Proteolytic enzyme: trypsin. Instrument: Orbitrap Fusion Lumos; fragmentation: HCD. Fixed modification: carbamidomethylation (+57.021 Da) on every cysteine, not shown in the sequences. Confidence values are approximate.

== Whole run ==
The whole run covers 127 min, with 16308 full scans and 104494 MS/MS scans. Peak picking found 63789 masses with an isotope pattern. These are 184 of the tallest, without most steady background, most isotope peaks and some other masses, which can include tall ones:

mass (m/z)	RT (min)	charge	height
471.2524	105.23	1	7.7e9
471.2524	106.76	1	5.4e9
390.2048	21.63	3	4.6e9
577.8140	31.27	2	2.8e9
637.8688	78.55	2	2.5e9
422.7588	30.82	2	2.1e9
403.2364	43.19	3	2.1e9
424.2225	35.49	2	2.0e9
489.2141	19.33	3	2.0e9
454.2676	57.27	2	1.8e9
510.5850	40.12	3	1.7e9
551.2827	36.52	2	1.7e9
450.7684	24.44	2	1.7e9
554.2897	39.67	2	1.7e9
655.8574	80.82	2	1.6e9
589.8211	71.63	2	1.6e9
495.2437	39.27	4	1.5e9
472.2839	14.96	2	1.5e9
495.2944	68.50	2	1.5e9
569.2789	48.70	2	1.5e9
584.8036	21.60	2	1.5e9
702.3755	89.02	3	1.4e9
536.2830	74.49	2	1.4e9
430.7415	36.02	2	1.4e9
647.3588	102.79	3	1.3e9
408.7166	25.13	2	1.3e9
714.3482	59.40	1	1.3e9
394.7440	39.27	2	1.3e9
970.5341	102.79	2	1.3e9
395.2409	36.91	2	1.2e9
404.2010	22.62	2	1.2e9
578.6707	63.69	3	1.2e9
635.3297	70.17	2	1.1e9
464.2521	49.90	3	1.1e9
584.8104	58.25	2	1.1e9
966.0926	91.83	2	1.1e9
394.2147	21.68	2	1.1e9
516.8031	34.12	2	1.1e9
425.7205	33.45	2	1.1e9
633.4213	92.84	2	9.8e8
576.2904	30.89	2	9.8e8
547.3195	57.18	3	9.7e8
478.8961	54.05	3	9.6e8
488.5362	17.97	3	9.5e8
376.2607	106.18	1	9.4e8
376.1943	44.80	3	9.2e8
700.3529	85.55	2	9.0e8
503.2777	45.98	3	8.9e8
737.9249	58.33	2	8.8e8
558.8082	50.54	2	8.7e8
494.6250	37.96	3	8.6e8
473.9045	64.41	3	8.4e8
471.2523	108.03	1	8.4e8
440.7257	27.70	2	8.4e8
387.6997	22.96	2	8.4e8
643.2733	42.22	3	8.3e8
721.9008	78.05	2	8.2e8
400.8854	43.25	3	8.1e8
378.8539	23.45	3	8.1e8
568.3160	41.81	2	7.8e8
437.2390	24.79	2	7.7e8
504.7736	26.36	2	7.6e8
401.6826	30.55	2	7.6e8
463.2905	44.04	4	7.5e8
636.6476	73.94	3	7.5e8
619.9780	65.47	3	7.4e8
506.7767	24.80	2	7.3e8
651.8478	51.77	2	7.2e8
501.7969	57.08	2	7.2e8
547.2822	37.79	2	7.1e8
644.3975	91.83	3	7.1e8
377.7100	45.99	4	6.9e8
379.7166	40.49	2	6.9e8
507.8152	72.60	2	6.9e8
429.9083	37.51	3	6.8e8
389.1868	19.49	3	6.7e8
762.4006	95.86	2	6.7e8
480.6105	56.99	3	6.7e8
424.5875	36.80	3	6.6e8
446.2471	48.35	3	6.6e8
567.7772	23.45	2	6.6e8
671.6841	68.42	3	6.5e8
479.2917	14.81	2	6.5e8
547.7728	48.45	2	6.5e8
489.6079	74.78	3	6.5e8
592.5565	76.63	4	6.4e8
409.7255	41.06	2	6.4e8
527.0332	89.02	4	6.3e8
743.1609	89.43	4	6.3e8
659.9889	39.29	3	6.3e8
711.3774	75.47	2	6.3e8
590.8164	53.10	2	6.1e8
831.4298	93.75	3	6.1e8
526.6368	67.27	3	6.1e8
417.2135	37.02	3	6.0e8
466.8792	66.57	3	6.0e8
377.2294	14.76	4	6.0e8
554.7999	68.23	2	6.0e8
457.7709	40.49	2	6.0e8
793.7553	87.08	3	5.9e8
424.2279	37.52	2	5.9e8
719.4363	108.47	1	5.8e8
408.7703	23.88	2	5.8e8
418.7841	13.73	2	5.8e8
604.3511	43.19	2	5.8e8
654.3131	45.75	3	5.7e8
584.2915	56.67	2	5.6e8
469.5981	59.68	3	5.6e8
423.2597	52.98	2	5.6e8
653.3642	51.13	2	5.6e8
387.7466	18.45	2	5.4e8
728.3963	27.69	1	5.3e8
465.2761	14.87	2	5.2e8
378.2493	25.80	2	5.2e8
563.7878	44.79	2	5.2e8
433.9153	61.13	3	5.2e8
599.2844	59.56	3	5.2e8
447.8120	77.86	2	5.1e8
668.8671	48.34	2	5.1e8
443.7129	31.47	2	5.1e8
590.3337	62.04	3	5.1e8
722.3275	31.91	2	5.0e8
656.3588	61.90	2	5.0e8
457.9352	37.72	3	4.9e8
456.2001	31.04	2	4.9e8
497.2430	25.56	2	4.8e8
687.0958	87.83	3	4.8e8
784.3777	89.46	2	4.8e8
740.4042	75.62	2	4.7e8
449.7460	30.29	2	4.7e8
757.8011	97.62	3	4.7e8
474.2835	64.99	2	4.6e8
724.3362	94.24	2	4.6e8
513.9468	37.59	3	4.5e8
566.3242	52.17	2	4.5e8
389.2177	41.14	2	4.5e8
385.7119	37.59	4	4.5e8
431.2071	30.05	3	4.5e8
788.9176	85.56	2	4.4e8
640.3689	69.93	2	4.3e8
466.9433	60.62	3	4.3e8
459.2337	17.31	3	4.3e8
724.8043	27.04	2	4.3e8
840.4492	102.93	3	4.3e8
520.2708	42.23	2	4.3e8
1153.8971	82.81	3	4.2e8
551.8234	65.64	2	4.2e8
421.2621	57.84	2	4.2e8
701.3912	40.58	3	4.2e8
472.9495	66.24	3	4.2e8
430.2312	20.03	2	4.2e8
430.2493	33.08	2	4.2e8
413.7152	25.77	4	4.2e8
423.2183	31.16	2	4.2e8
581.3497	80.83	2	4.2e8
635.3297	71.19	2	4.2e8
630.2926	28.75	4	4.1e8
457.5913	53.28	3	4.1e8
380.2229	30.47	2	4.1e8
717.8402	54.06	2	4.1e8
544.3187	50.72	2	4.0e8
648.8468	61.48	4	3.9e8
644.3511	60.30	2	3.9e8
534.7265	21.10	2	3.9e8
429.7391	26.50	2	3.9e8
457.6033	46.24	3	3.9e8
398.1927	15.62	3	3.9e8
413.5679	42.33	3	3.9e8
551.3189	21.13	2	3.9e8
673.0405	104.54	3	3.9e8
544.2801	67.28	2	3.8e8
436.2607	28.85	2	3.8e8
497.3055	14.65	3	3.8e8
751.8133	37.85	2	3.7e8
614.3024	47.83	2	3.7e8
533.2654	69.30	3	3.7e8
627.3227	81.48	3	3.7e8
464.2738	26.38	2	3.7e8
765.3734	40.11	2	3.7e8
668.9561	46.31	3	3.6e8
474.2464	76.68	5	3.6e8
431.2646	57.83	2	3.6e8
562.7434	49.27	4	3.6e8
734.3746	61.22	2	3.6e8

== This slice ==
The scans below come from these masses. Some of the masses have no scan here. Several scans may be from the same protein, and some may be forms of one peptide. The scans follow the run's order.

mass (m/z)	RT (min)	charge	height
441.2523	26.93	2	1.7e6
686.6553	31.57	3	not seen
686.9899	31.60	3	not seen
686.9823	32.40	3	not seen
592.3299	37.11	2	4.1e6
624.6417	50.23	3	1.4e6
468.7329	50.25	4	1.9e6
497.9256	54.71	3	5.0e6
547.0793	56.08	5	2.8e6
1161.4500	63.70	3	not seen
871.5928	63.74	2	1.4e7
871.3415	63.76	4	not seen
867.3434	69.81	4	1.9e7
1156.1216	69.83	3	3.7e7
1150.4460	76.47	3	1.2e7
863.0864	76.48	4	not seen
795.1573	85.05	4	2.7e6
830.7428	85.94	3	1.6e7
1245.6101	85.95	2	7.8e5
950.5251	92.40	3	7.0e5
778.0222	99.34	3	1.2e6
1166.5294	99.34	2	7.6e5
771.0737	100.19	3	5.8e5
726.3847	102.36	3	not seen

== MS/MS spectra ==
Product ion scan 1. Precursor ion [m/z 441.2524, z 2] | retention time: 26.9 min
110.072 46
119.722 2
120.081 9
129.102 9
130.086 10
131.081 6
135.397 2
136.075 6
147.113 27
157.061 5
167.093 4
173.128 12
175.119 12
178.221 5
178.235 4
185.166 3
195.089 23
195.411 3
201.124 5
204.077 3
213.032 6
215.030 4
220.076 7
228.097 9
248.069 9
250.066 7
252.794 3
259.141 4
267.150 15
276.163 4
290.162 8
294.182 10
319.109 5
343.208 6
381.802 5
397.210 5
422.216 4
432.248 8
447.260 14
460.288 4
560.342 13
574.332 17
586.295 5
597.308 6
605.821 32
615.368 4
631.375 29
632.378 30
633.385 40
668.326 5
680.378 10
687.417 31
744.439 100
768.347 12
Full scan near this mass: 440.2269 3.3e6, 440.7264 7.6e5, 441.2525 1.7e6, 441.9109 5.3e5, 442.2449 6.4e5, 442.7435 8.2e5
Fragment assignments: 744.44 (y7); 110.07 (imm(H)); 687.42 (y6); 195.09 (b2); 574.33 (y5); 175.12 (y1); 432.25 (precursor-H2O++); 290.16 (b3-H2O); 259.14 (y2-NH3); 422.22 (b4); 167.09 (a2); 460.29 (y4)
Putative peptide: HGLNAITR (prob. 99%)
Likely also present: SCALSNVK, charge 2, m/z 439.73; its peaks: 147.11 (y1); 248.07 (b2); 319.11 (b3); 447.26 (y4); 560.34 (y5); 631.38 (y6)

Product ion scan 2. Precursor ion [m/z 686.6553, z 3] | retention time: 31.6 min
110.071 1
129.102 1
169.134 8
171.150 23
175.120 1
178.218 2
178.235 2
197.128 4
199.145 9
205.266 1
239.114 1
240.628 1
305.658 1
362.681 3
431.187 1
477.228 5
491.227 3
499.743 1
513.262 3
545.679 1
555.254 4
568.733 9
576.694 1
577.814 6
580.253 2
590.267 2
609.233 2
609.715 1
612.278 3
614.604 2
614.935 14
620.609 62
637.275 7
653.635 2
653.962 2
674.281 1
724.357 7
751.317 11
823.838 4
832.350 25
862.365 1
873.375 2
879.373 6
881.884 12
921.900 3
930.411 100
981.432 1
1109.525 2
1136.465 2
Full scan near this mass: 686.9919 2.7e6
Fragment assignments: 930.41 (y16++); 620.61 (y16+++); 832.35 (y14++); 171.15 (a2); 881.88 (y15++); 751.32 (y7); 568.73 (y10++); 199.15 (b2); 169.13 (internal-VP-CO); 724.36 (internal-PVCRPN); 637.28 (y6); 879.37 (y8); 197.13 (internal-VP); 823.84 (y14-NH3++); 921.90 (y16-NH3++); 513.26 (internal-PVCR); 580.25 (y5); 653.64 (y17+++); 1136.47 (y10); 873.38 (y15-NH3++); 674.28 (y12++); 431.19 (y8-H2O++); 175.12 (y1)
Putative peptide: VVPVCRPNPCQNGGTCSR (prob. 99%)

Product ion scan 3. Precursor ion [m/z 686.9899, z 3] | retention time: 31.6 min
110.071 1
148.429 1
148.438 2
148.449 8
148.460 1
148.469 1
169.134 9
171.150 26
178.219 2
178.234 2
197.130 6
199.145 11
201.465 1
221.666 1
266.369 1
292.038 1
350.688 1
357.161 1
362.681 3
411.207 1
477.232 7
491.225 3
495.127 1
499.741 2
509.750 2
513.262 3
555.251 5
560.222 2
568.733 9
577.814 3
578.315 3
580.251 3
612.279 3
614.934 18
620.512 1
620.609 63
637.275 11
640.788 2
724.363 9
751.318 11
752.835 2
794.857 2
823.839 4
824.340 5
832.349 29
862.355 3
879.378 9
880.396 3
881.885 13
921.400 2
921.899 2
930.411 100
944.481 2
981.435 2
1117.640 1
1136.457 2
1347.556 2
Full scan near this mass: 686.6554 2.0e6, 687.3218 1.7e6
Fragment assignments: 930.41 (y16++); 620.61 (y16+++); 832.35 (y14++); 171.15 (a2); 881.89 (y15++); 199.15 (b2); 751.32 (y7); 637.28 (y6); 169.13 (internal-VP-CO); 724.36 (internal-PVCRPN); 568.73 (y10++); 879.38 (y8); 197.13 (internal-VP); 824.34 (y14-NH3++ iso1); 823.84 (y14-NH3++); 580.25 (y5); 513.26 (internal-PVCR); 862.36 (y8-NH3); 921.90 (y16-NH3++); 560.22 (y10-NH3++); 1347.56 (y12); 921.40 (y16-H2O++); 1136.46 (y10); 357.16 (internal-PVC)
Putative peptide: VVPVCRPNPCQNGGTCSR as its M+1 isotope (prob. 99%)

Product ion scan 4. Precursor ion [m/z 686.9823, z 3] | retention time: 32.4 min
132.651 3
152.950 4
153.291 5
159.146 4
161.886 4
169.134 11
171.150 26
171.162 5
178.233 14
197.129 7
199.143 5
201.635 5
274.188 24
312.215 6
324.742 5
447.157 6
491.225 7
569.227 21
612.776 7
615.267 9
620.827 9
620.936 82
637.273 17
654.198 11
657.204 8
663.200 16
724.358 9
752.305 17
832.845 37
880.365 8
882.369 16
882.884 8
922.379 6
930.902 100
Compared with scan 2, this peptide measures about 0.98 Da heavier. Recurring here: that scan's b2 and y6. Moved by the same mass, divided by the ion's charge: scan 2's y7 to 752.31, y8 to 880.37, y10++ to 569.23, y14++ to 832.85, y15++ to 882.37.
Fragment assignments: 930.90 (y16++); 620.94 (y16+++); 832.85 (y14++); 171.15 (a2); 569.23 (y10++); 752.31 (y7); 637.27 (y6); 882.37 (y15++); 169.13 (internal-VP-CO); 724.36 (internal-PVCRPN); 880.37 (y8); 197.13 (internal-VP); 922.38 (y16-NH3++); 199.14 (b2)
Putative peptide: VVPVCRPNPCQN(deam)GGTCSR (prob. 90%)

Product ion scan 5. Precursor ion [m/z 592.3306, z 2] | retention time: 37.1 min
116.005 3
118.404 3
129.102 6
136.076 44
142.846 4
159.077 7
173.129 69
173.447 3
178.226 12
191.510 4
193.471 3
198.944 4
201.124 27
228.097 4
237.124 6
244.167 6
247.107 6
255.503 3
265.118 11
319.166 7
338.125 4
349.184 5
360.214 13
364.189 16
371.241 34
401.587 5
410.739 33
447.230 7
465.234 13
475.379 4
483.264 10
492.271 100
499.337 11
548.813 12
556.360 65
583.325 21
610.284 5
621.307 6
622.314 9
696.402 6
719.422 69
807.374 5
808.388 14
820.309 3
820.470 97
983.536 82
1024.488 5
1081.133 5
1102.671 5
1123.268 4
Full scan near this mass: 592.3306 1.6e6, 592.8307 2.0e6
Fragment assignments: 492.27 (y8++); 820.47 (y7); 983.54 (y8); 719.42 (y6); 173.13 (a2); 556.36 (y5); 136.08 (imm(Y)); 371.24 (y3); 410.74 (y7++); 201.12 (b2); 583.33 (precursor-H2O++); 364.19 (b3); 465.23 (b4); 360.21 (y6++); 548.81 (y9++); 265.12 (internal-YT); 499.34 (y4); 483.26 (y8-H2O++); 447.23 (b4-H2O); 237.12 (internal-YT-CO); 247.11 (internal-YT-H2O); 610.28 (b5-H2O)
Putative peptide: SLYTYGKPVR (prob. 99%)

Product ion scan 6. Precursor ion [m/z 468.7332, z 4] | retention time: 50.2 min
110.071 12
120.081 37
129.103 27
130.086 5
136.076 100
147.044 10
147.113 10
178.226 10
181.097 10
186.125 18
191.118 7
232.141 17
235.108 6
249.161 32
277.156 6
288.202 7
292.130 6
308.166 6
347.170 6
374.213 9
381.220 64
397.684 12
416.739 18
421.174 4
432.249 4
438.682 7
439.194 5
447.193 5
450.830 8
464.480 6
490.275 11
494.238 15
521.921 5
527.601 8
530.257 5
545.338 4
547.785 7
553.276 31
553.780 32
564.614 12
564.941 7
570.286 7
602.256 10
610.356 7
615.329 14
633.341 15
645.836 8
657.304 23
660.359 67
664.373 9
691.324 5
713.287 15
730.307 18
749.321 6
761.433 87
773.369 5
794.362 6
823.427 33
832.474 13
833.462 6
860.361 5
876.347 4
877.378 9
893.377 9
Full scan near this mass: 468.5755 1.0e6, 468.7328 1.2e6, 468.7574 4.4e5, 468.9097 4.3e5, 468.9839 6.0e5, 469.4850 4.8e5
Fragment assignments: 136.08 (imm(Y)); 761.43 (y6); 381.22 (y6++); 120.08 (imm(F)); 129.10 (y1-H2O); 416.74 (y7++); 615.33 (internal-PFRVD); 832.47 (y7); 490.28 (y8++); 147.11 (y1); 893.38 (b7); 664.37 (y5); 527.60 (y13+++); 438.68 (b7-NH3++); 570.29 (y14+++); 547.79 (y9++); 292.13 (b2); 464.48 (precursor-NH3++++); 691.32 (b5); 447.19 (b7++); 130.09 (y1-NH3); 876.35 (b7-NH3); 421.17 (internal-SDFA)
Putative peptide: YQRENSDFAPFRVDK (prob. 99%)

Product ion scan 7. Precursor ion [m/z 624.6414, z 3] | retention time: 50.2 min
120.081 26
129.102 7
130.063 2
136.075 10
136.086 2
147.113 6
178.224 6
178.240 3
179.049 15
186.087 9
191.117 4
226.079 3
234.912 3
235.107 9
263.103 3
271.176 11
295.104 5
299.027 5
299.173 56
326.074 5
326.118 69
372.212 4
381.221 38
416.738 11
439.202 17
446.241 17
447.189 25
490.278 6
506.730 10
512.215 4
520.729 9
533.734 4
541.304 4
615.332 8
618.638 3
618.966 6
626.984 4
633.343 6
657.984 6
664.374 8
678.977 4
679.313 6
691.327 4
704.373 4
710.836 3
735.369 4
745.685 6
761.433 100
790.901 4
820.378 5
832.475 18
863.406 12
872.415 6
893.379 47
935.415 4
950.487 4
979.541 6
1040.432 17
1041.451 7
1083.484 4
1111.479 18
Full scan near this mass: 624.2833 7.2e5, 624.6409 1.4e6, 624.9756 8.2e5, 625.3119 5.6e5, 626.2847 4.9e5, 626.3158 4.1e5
Same neutral mass as scan 6, in a different charge state and at about the same time. Shared peaks include scan 6's b7++, y1, y5, y6, y6++, y7, y7++ and y8++.
Fragment assignments: 761.43 (y6); 893.38 (b7); 381.22 (y6++); 120.08 (imm(F)); 447.19 (b7++); 1111.48 (b9); 832.48 (y7); 1040.43 (b8); 863.41 (b14++); 416.74 (y7++); 136.08 (imm(Y)); 235.11 (internal-DF-CO); 520.73 (b8++); 664.37 (y5); 615.33 (internal-PFRVD); 129.10 (y1-H2O); 147.11 (y1); 490.28 (y8++); 618.97 (precursor-NH3+++); 979.54 (y8); 1083.48 (a9); 790.90 (y13++); 691.33 (b5); 512.22 (b8-NH3++); 372.21 (y6-H2O++); 618.64 (precursor-H2O+++); 263.10 (internal-DF)
Putative peptide: YQRENSDFAPFRVDK (prob. 99%)

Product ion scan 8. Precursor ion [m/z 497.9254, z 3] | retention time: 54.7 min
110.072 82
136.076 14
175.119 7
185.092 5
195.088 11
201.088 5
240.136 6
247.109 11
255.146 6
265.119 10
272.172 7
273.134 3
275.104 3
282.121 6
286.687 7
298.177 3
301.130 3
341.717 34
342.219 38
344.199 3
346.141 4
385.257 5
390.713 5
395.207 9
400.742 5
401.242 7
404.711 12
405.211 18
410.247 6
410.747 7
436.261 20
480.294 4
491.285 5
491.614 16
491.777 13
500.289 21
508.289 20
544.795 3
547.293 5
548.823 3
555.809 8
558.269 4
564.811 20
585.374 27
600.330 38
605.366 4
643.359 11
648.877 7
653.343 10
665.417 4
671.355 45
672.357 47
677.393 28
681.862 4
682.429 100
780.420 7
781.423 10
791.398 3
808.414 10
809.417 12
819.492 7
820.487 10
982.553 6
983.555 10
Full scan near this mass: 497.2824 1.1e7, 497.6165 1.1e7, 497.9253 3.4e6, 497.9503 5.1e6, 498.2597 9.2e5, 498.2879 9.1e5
Fragment assignments: 600.33 (y10++); 500.29 (y8++); 436.26 (y7++); 564.81 (y9++); 136.08 (imm(Y)); 491.78 (y8-NH3++); 265.12 (a2); 555.81 (y9-H2O++); 286.69 (y4++); 175.12 (y1); 982.55 (y8-NH3); 491.29 (y8-H2O++); 400.74 (y6++); 681.86 (y11++); 346.14 (b3-H2O); 344.20 (y5++); 275.10 (b2-H2O)
Putative peptide: EYAEQALDQLRR (prob. 99%)
Likely also present: HGSIIYHPSLLPR, charge 3, m/z 497.28; its peaks: 195.09 (b2); 272.17 (y2); 282.12 (b3); 385.26 (y3); 395.21 (b4); 508.29 (b5); 585.37 (y5); 671.36 (b6); 682.43 (y6); 808.41 (b7); 819.49 (y7)

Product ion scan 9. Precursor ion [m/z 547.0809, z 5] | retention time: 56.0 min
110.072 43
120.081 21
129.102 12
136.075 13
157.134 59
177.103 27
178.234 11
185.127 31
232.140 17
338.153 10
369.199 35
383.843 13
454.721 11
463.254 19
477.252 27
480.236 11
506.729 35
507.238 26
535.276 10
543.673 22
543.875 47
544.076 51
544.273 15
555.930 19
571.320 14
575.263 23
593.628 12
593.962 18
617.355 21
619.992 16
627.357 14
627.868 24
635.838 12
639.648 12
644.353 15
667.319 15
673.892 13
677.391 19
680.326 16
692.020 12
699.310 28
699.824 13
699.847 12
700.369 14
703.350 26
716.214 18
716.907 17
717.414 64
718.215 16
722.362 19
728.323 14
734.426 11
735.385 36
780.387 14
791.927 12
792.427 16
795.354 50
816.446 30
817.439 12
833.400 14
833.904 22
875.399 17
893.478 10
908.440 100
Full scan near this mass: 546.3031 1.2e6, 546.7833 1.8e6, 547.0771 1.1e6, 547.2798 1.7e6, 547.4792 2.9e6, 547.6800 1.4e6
Fragment assignments: 544.08 (precursor-NH3^5 iso2); 543.88 (precursor-NH3^5 iso1); 110.07 (imm(H)); 735.39 (b13++); 369.20 (y3); 506.73 (y8++); 816.45 (b7); 477.25 (b8++); 703.35 (b6); 575.26 (y9++); 833.90 (y14++ iso1); 543.67 (precursor-NH3^5); 120.08 (imm(F)); 555.93 (y14+++); 593.96 (y15+++ iso1); 232.14 (y2); 875.40 (y7); 792.43 (b14++ iso1); 667.32 (y11++); 544.27 (precursor-NH3^5 iso3); 728.32 (y6); 833.40 (y14++); 383.84 (y9+++); 136.08 (imm(Y)); 593.63 (y15+++); 635.84 (b11++); 791.93 (b14++); 480.24 (y4-NH3); 535.28 (internal-LHHF); 338.15 (y8+++)
Putative peptide: YSRPAQLHIGFQALHHFCAQHGR (prob. 99%)

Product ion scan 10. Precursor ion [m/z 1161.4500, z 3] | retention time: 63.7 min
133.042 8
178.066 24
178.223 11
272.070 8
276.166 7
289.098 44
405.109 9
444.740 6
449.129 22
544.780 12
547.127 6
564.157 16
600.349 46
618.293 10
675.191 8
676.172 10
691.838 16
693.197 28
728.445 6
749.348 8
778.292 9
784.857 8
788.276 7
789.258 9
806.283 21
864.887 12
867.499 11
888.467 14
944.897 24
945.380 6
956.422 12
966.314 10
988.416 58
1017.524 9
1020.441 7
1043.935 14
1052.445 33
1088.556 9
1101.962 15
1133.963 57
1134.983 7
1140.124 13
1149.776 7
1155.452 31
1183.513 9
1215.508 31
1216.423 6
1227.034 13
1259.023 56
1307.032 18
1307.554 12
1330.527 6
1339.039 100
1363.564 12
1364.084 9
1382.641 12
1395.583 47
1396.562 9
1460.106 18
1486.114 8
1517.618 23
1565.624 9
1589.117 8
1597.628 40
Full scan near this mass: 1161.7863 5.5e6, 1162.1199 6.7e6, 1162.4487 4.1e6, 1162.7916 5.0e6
Fragment assignments: 1339.04 (y21++); 988.42 (y16++); 1133.96 (y18++); 1259.02 (y20++); 1395.58 (y22++); 600.35 (y5); 289.10 (b2); 1597.63 (y25++); 1052.45 (y17++); 1155.45 (precursor-H2O+++); 1215.51 (y19++); 693.20 (b5); 944.90 (y15++); 1517.62 (y24++); 449.13 (b3); 806.28 (b6); 1460.11 (y23++); 1307.03 (y21-CH4SO++); 564.16 (b4); 691.84 (y11++); 888.47 (y7); 1043.94 (y17-NH3++); 1140.12 (precursor-CH4SO+++); 864.89 (y14++); 1382.64 (y11); 544.78 (y9++); 966.31 (b7); 676.17 (b5-NH3); 618.29 (y10++); 1565.62 (y25-CH4SO++); 405.11 (internal-CDE); 789.26 (b6-NH3); 1088.56 (y9); 1183.51 (y19-CH4SO++); 1017.52 (y8); 778.29 (a6); 749.35 (y12++); 133.04 (a1); 784.86 (y13++); 675.19 (b5-H2O); 272.07 (b2-NH3); 1589.12 (y25-NH3++); 788.28 (b6-H2O); 276.17 (y2); 1020.44 (y17-CH4SO++); 1216.42 (b9); 728.45 (y6); 547.13 (b4-NH3); 1330.53 (y21-NH3++); 444.74 (y7++)
Putative peptide: CQCDELCSYYQSCCADFM(ox)AECKPQVTR (prob. 99%)

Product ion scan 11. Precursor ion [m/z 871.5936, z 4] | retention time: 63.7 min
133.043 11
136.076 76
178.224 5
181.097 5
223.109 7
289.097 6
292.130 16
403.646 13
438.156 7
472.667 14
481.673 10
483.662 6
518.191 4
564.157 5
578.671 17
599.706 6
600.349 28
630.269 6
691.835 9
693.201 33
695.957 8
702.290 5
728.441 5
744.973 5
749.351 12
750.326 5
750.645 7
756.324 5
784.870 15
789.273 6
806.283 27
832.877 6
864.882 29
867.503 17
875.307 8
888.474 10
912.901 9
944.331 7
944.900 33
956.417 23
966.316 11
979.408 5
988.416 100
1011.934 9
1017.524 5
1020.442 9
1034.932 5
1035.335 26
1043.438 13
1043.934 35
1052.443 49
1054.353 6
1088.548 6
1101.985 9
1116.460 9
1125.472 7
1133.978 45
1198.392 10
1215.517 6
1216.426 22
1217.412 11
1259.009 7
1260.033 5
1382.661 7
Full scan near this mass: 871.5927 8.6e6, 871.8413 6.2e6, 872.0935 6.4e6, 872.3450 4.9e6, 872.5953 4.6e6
Fragment assignments: 988.42 (y16++); 136.08 (imm(Y)); 1052.44 (y17++); 1133.98 (y18++); 1043.93 (y17-NH3++); 693.20 (b5); 944.90 (y15++); 864.88 (y14++); 600.35 (y5); 806.28 (b6); 1035.34 (b8-H2O); 956.42 (y16-CH4SO++); 1216.43 (b9); 292.13 (internal-YQ); 784.87 (y13++); 1043.44 (y17-H2O++); 749.35 (y12++); 133.04 (a1); 966.32 (b7); 1198.39 (b9-H2O); 888.47 (y7); 1101.99 (y18-CH4SO++); 691.84 (y11++); 912.90 (y15-CH4SO++); 1020.44 (y17-CH4SO++); 1259.01 (y20++); 1125.47 (y18-NH3++); 1382.66 (y11); 630.27 (y15+++); 289.10 (b2); 1088.55 (y9); 1215.52 (y19++); 756.32 (y18+++); 728.44 (y6); 979.41 (y16-H2O++); 1017.52 (y8); 564.16 (b4); 518.19 (internal-CDEL)
Putative peptide: CQCDELCSYYQSCCADFM(ox)AECKPQVTR as its M+1 isotope (prob. 99%)

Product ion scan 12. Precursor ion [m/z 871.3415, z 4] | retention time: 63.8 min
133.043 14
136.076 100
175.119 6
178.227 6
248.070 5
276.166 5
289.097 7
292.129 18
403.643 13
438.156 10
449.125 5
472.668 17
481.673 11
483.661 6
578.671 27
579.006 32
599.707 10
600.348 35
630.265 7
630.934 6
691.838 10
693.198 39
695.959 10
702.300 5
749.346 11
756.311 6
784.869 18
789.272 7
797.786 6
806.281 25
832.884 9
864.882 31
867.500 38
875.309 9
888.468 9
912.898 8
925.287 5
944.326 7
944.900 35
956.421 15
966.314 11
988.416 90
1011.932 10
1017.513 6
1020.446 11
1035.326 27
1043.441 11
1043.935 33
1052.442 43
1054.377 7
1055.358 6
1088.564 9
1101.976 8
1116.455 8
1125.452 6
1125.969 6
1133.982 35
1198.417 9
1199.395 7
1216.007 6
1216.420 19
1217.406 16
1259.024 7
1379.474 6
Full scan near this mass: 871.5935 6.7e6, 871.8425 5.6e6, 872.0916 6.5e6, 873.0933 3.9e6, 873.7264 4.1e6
The same neutral mass as scan 10, in a different charge state and at about the same time. Shared peaks include that scan's y12++, y13++, y14++, y15++, y16++, y17++, y18++ and y20++.
Fragment assignments: 136.08 (imm(Y)); 988.42 (y16++); 1052.44 (y17++); 693.20 (b5); 1133.98 (y18++); 600.35 (y5); 944.90 (y15++); 1043.94 (y17-NH3++); 864.88 (y14++); 1035.33 (b8-H2O); 806.28 (b6); 1216.42 (b9); 292.13 (internal-YQ); 784.87 (y13++); 133.04 (a1); 749.35 (y12++); 966.31 (b7); 1043.44 (y17-H2O++); 1020.45 (y17-CH4SO++); 691.84 (y11++); 1198.42 (b9-H2O); 832.88 (y14-CH4SO++); 888.47 (y7); 1088.56 (y9); 912.90 (y15-CH4SO++); 1101.98 (y18-CH4SO++); 289.10 (b2); 1259.02 (y20++); 630.27 (y15+++); 1199.40 (b9-NH3); 1125.45 (y18-NH3++); 1379.47 (b10); 175.12 (y1); 1017.51 (y8); 756.31 (y18+++); 276.17 (y2); 248.07 (internal-CS); 449.13 (b3)
Putative peptide: CQCDELCSYYQSCCADFM(ox)AECKPQVTR (prob. 99%)

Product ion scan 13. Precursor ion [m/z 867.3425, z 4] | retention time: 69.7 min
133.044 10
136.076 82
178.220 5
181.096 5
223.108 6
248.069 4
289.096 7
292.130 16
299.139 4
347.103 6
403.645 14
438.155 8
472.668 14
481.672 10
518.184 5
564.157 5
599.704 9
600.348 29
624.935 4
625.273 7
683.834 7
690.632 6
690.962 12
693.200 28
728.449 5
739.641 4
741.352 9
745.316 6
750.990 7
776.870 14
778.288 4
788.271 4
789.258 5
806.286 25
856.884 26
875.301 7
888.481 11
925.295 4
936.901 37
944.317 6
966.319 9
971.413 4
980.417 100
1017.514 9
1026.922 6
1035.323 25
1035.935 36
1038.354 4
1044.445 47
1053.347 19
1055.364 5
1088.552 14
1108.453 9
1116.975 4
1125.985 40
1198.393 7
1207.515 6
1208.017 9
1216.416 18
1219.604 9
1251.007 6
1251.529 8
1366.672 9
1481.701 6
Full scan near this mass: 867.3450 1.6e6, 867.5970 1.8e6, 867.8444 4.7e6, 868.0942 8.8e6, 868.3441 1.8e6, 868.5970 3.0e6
Compared with scan 10, this peptide measures about 15.99 Da lighter. Shared peaks include scan 10's b6, b7, b9, y5, y6, y7, y8 and y9. Shifted by that mass, divided by the ion's charge: scan 10's y11 to 1366.67, y11++ to 683.83, y12++ to 741.35, y13++ to 776.87, y14++ to 856.88.
Fragment assignments: 980.42 (y16++); 136.08 (imm(Y)); 1044.45 (y17++); 1125.99 (y18++); 936.90 (y15++); 1035.94 (y17-NH3++); 600.35 (y5); 693.20 (b5); 856.88 (y14++); 1035.32 (b8-H2O); 806.29 (b6); 1053.35 (b8); 1216.42 (b9); 292.13 (internal-YQ); 1088.55 (y9); 776.87 (y13++); 888.48 (y7); 133.04 (a1); 741.35 (y12++); 1366.67 (y11); 1017.51 (y8); 966.32 (b7); 1208.02 (y19++ iso1); 1219.60 (y10); 1198.39 (b9-H2O); 289.10 (b2); 750.99 (y18+++); 683.83 (y11++); 625.27 (y15+++ iso1); 1251.01 (y20++); 1481.70 (y12); 347.10 (internal-CAD); 1207.52 (y19++); 564.16 (b4); 728.45 (y6); 789.26 (b6-NH3); 778.29 (a6); 248.07 (internal-CS); 971.41 (y16-H2O++); 624.94 (y15+++); 1116.98 (y18-H2O++); 788.27 (b6-H2O)
Putative peptide: CQCDELCSYYQSCCADFMAECKPQVTR (prob. 99%)

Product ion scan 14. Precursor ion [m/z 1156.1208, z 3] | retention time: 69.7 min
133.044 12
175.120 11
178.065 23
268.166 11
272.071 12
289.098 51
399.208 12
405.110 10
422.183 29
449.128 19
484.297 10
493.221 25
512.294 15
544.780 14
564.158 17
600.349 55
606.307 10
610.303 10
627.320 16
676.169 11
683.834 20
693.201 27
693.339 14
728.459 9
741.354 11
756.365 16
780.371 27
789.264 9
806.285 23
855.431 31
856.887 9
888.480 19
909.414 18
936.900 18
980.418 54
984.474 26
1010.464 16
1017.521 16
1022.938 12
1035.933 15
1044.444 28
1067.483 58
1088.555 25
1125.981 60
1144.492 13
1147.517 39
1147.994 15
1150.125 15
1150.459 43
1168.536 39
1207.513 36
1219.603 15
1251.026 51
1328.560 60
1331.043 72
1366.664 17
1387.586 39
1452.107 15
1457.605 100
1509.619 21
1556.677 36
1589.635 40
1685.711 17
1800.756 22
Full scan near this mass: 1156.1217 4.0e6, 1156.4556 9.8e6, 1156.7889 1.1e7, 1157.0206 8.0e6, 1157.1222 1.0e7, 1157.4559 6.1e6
The same neutral mass as scan 13, at another charge and at about the same time. Recurring here: scan 13's y12++, y14++, y15++, y16++, y17++, y18++, y19++ and y20++.
Fragment assignments: 1331.04 (y21++); 1125.98 (y18++); 600.35 (y5); 980.42 (y16++); 1251.03 (y20++); 289.10 (b2); 1150.46 (precursor-H2O+++ iso1); 1589.64 (y25++); 1387.59 (y22++); 1207.51 (y19++); 1044.44 (y17++); 693.20 (b5); 1088.56 (y9); 806.29 (b6); 1509.62 (y24++); 683.83 (y11++); 449.13 (b3); 888.48 (y7); 936.90 (y15++); 564.16 (b4); 1366.66 (y11); 1017.52 (y8); 1150.13 (precursor-H2O+++); 1219.60 (y10); 1035.93 (y17-NH3++); 1452.11 (y23++); 544.78 (y9++); 272.07 (b2-NH3); 133.04 (a1); 741.35 (y12++); 175.12 (y1); 676.17 (b5-NH3); 405.11 (internal-CDE); 610.30 (y10++); 856.89 (y14++); 789.26 (b6-NH3)
Putative peptide: CQCDELCSYYQSCCADFMAECKPQVTR (prob. 99%)
Likely also present: GPIMLDEVECTGTESSLASCR, charge 2, m/z 1156.52; its peaks: 268.17 (b3); 399.21 (b4); 422.18 (y3); 493.22 (y4); 512.29 (b5); 606.31 (y5); 627.32 (b6); 693.34 (y6); 756.37 (b7); 780.37 (y7); 855.43 (b8); 909.41 (y8); 984.47 (b9); 1010.46 (y9); 1067.48 (y10); 1168.54 (y11); 1328.56 (y12); 1457.61 (y13); 1556.68 (y14); 1685.71 (y15); 1800.76 (y16)

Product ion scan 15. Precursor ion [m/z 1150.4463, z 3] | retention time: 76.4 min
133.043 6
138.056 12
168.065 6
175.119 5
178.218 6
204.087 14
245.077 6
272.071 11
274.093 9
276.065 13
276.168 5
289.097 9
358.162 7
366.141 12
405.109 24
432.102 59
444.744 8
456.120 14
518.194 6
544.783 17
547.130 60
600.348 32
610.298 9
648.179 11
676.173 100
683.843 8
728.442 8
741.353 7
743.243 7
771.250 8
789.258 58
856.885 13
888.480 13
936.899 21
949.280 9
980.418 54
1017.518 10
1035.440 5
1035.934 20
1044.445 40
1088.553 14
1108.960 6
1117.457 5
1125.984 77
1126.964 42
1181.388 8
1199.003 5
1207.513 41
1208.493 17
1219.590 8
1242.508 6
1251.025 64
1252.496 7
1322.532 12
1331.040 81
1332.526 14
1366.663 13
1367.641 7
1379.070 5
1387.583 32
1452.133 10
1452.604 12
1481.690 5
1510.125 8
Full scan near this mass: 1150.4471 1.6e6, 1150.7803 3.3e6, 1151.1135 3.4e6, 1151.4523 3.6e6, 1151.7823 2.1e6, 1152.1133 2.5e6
Against scan 14, the neutral mass is about 17.02 Da lighter. Shared peaks include scan 14's y15++, y16++, y17++, y18++, y19++, y20++, y21++ and y22++. Shifted by that mass: scan 14's b2 to 272.07, b3 to 432.10, b4 to 547.13, b5 to 676.17, b6 to 789.26.
Fragment assignments: 676.17 (b5); 1331.04 (y21++); 1125.98 (y18++); 1251.03 (y20++); 547.13 (b4); 432.10 (b3); 789.26 (b6); 980.42 (y16++); 1207.51 (y19++); 1044.45 (y17++); 600.35 (y5); 1387.58 (y22++); 405.11 (internal-CDE); 936.90 (y15++); 1035.93 (y17-NH3++); 544.78 (y9++); 1088.55 (y9); 856.89 (y14++); 888.48 (y7); 276.07 (internal-CD); 1366.66 (y11); 1322.53 (y21-NH3++); 648.18 (a5); 272.07 (b2); 1017.52 (y8); 610.30 (y10++); 949.28 (b7); 683.84 (y11++); 1219.59 (y10); 728.44 (y6); 771.25 (b6-H2O); 444.74 (y7++); 741.35 (y12++); 358.16 (internal-DEL); 518.19 (internal-CDEL); 245.08 (internal-DE); 133.04 (a1); 1242.51 (y20-NH3++); 1379.07 (y22-NH3++); 276.17 (y2); 1117.46 (y18-NH3++); 1481.69 (y12); 1199.00 (y19-NH3++); 175.12 (y1); 1035.44 (y17-H2O++)
Putative peptide: CQ(-nh3)CDELCSYYQSCCADFMAECKPQVTR (prob. 75%)

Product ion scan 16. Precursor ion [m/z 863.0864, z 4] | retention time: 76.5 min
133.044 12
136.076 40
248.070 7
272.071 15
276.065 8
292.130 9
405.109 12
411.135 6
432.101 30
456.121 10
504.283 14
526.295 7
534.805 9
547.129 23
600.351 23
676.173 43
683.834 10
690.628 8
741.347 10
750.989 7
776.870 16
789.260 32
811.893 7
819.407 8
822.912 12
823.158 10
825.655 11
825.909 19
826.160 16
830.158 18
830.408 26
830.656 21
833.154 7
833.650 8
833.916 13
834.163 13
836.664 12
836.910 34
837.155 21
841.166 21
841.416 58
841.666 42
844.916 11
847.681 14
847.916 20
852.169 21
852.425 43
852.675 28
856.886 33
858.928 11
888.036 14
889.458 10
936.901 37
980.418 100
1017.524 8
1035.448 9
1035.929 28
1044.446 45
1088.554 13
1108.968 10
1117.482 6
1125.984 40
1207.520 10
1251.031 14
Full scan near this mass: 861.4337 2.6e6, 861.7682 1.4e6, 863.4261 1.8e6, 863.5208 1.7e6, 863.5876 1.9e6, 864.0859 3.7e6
Relative to scan 14, this peptide measures about 17.02 Da lighter. Recurring here: scan 14's y12++, y14++, y15++, y16++, y17++, y18++, y19++ and y20++. Moved by the same mass: that scan's b2 to 272.07, b3 to 432.10, b4 to 547.13, b5 to 676.17, b6 to 789.26.
Fragment assignments: 980.42 (y16++); 1044.45 (y17++); 676.17 (b5); 1125.98 (y18++); 136.08 (imm(Y)); 936.90 (y15++); 856.89 (y14++); 789.26 (b6); 432.10 (b3); 1035.93 (y17-NH3++); 600.35 (y5); 547.13 (b4); 776.87 (y13++); 272.07 (b2); 1251.03 (y20++); 1088.55 (y9); 405.11 (internal-CDE); 133.04 (a1); 1207.52 (y19++); 683.83 (y11++); 741.35 (y12++); 1035.45 (y17-H2O++); 292.13 (internal-YQ); 276.07 (internal-CD); 1017.52 (y8); 248.07 (internal-CS); 750.99 (y18+++); 1117.48 (y18-NH3++); 411.14 (internal-CSY)
Putative peptide: CQ(-nh3)CDELCSYYQSCCADFMAECKPQVTR (prob. 75%)

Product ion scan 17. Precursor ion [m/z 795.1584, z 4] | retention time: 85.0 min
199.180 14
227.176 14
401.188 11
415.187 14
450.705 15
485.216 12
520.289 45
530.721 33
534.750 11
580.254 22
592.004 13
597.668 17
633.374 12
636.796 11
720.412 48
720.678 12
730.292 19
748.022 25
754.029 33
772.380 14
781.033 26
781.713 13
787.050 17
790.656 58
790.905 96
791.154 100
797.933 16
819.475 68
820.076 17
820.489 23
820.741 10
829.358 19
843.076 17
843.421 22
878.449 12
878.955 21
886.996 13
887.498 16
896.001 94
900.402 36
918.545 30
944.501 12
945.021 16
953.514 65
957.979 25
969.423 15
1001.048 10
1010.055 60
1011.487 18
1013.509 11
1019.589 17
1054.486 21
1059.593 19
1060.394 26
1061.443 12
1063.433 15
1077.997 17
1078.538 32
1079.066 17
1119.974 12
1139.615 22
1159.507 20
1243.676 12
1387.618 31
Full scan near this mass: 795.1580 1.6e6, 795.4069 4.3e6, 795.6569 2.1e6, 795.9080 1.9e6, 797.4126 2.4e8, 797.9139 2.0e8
Fragment assignments: 791.15 (precursor-NH3++++ iso1); 790.91 (precursor-NH3++++); 896.00 (y16++); 819.48 (y7); 953.51 (y17++); 1010.06 (y18++); 790.66 (precursor-H2O++++); 720.41 (y6); 520.29 (y4); 900.40 (b8); 530.72 (b9++); 754.03 (b20+++); 1387.62 (b12); 918.55 (y8); 1139.62 (y20++); 580.25 (b10++); 1159.51 (b10); 1059.59 (y19++); 829.36 (b7); 730.29 (b6); 1011.49 (b18++); 597.67 (y16+++); 787.05 (b21+++); 1019.59 (y9); 820.08 (b22+++); 887.50 (y16-NH3++); 797.93 (y14++); 450.71 (b8++); 415.19 (b7++); 887.00 (y16-H2O++); 633.37 (y5); 1243.68 (y11); 944.50 (y17-H2O++); 636.80 (b11++); 1001.05 (y18-H2O++)
Putative peptide: SCRPNDVACVLDPVHTISHTVVSLPTFR (prob. 99%)

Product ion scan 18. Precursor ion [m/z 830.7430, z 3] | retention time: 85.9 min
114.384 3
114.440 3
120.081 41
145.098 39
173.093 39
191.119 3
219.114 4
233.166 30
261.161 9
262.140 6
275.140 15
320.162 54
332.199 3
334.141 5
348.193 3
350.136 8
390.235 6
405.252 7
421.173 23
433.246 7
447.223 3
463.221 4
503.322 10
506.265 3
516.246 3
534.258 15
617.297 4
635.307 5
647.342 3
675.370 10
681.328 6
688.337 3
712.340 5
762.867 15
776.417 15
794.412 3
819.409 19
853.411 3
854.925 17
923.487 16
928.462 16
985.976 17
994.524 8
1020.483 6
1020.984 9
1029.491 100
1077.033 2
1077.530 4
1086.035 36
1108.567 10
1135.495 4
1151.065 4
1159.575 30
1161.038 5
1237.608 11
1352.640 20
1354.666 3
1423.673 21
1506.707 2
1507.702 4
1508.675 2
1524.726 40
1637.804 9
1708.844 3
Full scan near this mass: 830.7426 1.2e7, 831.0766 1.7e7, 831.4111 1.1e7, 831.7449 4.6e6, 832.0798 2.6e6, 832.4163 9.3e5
Fragment assignments: 1029.49 (y19++); 320.16 (b3); 120.08 (imm(F)); 1524.73 (y14); 145.10 (a2); 173.09 (b2); 1086.04 (y20++); 233.17 (internal-FI-CO); 1159.58 (y21++); 421.17 (internal-SDFA); 1423.67 (y13); 1352.64 (y12); 819.41 (y15++); 854.93 (y16++); 985.98 (y18++); 923.49 (y8); 928.46 (y17++); 776.42 (y7); 762.87 (y14++); 1237.61 (y11); 1108.57 (y10); 675.37 (y6); 503.32 (y4); 1020.98 (y19-NH3++); 261.16 (internal-FI); 1637.80 (y15); 350.14 (internal-SDF); 994.52 (y9); 405.25 (a4); 433.25 (b4); 262.14 (y2); 390.24 (y3); 1020.48 (y19-H2O++); 635.31 (b6); 334.14 (internal-DFA); 712.34 (y13++); 1507.70 (y14-NH3); 463.22 (internal-FISD); 219.11 (internal-AF); 617.30 (b6-H2O); 1077.53 (y20-H2O++ iso1); 1708.84 (y16); 191.12 (internal-AF-CO); 348.19 (internal-FIS); 332.20 (internal-AFI); 853.41 (b8); 447.22 (internal-DFAI); 1077.03 (y20-H2O++); 1506.71 (y14-H2O)
Putative peptide: TAFISDFAITADENAFTGDIKDK (prob. 99%)

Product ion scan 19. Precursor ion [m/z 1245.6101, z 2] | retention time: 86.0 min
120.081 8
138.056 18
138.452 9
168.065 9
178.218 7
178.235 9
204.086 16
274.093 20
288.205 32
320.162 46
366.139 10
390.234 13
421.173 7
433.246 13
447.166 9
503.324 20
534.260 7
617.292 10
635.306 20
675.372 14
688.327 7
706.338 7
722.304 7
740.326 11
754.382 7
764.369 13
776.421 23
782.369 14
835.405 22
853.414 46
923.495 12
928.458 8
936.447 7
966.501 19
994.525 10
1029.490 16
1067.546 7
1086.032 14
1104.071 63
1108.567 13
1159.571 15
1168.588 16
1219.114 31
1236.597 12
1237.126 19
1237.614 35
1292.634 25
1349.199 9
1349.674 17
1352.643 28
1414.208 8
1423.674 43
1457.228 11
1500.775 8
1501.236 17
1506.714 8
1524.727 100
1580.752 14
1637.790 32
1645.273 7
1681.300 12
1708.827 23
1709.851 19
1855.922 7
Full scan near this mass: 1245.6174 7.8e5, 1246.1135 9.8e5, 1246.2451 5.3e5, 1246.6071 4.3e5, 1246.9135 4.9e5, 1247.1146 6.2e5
The same neutral mass as scan 18, in a different charge state and at about the same time. Shared peaks include scan 18's y13, y14, y15, y16, y17++, y19++, y20++ and y21++.
Fragment assignments: 1524.73 (y14); 320.16 (b3); 853.41 (b8); 1423.67 (y13); 1237.61 (y11); 1637.79 (y15); 1352.64 (y12); 776.42 (y7); 1708.83 (y16); 835.41 (b8-H2O); 635.31 (b6); 503.32 (y4); 966.50 (b9); 1029.49 (y19++); 1159.57 (y21++); 1086.03 (y20++); 782.37 (b7); 675.37 (y6); 390.23 (y3); 433.25 (b4); 1108.57 (y10); 764.37 (b7-H2O); 923.50 (y8); 1236.60 (precursor-H2O++); 994.53 (y9); 617.29 (b6-H2O); 1506.71 (y14-H2O); 928.46 (y17++); 120.08 (imm(F)); 754.38 (a7); 1067.55 (b10); 1855.92 (y17); 421.17 (internal-SDFA)
Putative peptide: TAFISDFAITADENAFTGDIKDK (prob. 99%)

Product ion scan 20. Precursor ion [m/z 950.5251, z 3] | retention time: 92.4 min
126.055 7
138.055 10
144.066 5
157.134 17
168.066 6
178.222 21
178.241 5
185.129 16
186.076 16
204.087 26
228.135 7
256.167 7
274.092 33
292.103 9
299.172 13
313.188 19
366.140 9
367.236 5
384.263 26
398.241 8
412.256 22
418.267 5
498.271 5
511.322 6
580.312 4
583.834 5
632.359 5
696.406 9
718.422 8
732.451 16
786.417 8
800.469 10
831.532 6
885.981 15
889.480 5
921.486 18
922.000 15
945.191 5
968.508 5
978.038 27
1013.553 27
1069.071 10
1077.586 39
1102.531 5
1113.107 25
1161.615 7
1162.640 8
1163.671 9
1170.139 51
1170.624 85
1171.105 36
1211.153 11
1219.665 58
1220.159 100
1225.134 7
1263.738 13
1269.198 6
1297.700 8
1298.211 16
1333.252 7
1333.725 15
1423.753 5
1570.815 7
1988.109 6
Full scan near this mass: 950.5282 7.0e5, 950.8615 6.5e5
Fragment assignments: 1220.16 (y22++ iso1); 1219.67 (y22++); 1170.14 (y21++); 1077.59 (y19++); 978.04 (y17++); 1013.55 (y18++); 384.26 (a5); 1113.11 (y20++); 412.26 (b5); 313.19 (b4); 921.49 (y16++); 157.13 (a2); 1298.21 (y24++ iso1); 185.13 (b2); 885.98 (y15++); 1263.74 (y11); 1211.15 (y22-NH3++); 800.47 (y7); 1069.07 (y19-NH3++); 696.41 (b8); 1297.70 (y24++); 256.17 (b3); 1161.62 (y21-NH3++); 1570.82 (y13); 228.14 (internal-AGV); 1269.20 (y23++); 511.32 (b6); 418.27 (y4); 1423.75 (y12); 583.83 (y10++); 632.36 (y11++)
Putative peptide: ALAGVVNAQALASIFCPHTKPWVSLAK (prob. 99%)

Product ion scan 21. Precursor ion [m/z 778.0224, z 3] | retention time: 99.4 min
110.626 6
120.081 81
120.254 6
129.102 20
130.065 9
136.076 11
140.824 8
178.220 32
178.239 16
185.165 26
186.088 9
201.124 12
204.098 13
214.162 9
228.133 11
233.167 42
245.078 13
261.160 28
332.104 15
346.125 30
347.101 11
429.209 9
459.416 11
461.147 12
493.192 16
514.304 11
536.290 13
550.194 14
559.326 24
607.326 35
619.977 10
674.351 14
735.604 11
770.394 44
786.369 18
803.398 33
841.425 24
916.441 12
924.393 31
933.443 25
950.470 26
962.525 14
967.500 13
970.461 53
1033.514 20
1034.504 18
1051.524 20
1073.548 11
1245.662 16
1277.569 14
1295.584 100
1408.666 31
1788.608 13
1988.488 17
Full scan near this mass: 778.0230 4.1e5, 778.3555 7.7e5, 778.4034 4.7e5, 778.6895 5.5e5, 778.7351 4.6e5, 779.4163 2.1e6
Fragment assignments: 1295.58 (b11); 120.08 (imm(F)); 233.17 (a2); 803.40 (b7); 924.39 (y8); 1408.67 (b12); 346.13 (internal-TED); 261.16 (b2); 950.47 (b8); 933.44 (b8-NH3); 559.33 (b5); 1033.51 (b9-H2O); 1051.52 (b9); 786.37 (b7-NH3); 493.19 (internal-DEFT); 332.10 (internal-NGC); 550.19 (y5); 674.35 (b6); 1277.57 (b11-H2O); 204.10 (y2); 245.08 (internal-DE); 461.15 (internal-NGCE); 347.10 (internal-GCE); 228.13 (internal-NL); 186.09 (y2-H2O); 429.21 (b4-NH3)
Putative peptide: FLANLDEFTEDIFLNGCENA (prob. 99%)

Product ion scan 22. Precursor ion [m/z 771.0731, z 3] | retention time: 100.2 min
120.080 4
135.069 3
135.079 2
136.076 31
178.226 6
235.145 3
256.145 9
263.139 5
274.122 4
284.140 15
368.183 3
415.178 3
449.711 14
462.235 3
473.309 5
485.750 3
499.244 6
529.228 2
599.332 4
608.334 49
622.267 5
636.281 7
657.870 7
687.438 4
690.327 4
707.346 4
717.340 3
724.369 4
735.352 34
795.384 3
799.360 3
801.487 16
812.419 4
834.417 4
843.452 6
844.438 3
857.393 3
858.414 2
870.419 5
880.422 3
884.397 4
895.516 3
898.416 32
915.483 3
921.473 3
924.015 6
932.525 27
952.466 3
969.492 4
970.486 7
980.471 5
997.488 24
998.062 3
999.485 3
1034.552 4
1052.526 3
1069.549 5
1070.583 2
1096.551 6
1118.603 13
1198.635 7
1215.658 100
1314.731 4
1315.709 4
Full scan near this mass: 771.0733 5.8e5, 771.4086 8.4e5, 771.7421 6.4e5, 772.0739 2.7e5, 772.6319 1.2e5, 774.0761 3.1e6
Fragment assignments: 1215.66 (y10); 608.33 (y10++); 735.35 (b6); 898.42 (b7); 136.08 (imm(Y)); 932.53 (y8); 997.49 (b8); 801.49 (y7); 284.14 (internal-PW); 1118.60 (y9); 256.15 (internal-PW-CO); 636.28 (b5); 1198.64 (y10-NH3); 657.87 (y11++); 1096.55 (b9); 263.14 (internal-VY); 473.31 (y4); 870.42 (a7); 274.12 (b2); 969.49 (a8); 1314.73 (y11); 599.33 (y10-H2O++); 687.44 (y6); 120.08 (imm(F)); 462.24 (internal-SFQV); 235.15 (internal-VY-CO); 415.18 (internal-PWM); 717.34 (b6-H2O)
Putative peptide: LCSFQVYVVPWMNTINLVK (prob. 99%)

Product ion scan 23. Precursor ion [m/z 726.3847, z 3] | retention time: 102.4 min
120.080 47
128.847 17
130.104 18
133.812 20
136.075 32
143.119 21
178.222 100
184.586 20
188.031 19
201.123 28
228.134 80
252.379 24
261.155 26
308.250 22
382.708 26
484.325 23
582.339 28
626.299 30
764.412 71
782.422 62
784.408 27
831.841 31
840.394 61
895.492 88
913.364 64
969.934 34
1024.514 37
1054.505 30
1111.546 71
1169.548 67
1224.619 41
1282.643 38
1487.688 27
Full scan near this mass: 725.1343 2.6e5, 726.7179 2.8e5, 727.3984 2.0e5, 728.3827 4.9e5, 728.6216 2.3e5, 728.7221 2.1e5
Fragment assignments: 895.49 (b8); 764.41 (b7-H2O); 1169.55 (y10); 782.42 (b7); 840.39 (y7); 1282.64 (y11); 136.08 (imm(Y)); 626.30 (y5); 1054.51 (y9); 261.16 (y2); 382.71 (b7-H2O++)
Putative peptide: HYLPLASILDTLDVMAYNK (prob. 90%)

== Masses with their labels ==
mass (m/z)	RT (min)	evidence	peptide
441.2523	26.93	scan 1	HGLNAITR
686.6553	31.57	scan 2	VVPVCRPNPCQNGGTCSR
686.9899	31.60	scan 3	VVPVCRPNPCQNGGTCSR as its M+1 isotope
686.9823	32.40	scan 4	VVPVCRPNPCQN(deam)GGTCSR
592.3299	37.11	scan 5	SLYTYGKPVR
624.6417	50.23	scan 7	YQRENSDFAPFRVDK
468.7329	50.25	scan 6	YQRENSDFAPFRVDK
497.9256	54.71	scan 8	EYAEQALDQLRR
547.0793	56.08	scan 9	YSRPAQLHIGFQALHHFCAQHGR
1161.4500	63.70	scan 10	CQCDELCSYYQSCCADFM(ox)AECKPQVTR
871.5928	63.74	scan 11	CQCDELCSYYQSCCADFM(ox)AECKPQVTR as its M+1 isotope
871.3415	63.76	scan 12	CQCDELCSYYQSCCADFM(ox)AECKPQVTR
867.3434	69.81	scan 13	CQCDELCSYYQSCCADFMAECKPQVTR
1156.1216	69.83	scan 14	CQCDELCSYYQSCCADFMAECKPQVTR
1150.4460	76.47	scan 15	CQ(-nh3)CDELCSYYQSCCADFMAECKPQVTR (uncertain)
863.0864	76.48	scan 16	CQ(-nh3)CDELCSYYQSCCADFMAECKPQVTR (uncertain)
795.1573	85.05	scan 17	SCRPNDVACVLDPVHTISHTVVSLPTFR
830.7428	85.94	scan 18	TAFISDFAITADENAFTGDIKDK
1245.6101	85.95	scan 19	TAFISDFAITADENAFTGDIKDK
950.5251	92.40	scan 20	ALAGVVNAQALASIFCPHTKPWVSLAK
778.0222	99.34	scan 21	FLANLDEFTEDIFLNGCENA
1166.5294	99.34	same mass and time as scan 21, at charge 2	FLANLDEFTEDIFLNGCENA
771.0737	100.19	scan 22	LCSFQVYVVPWMNTINLVK
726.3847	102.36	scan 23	HYLPLASILDTLDVMAYNK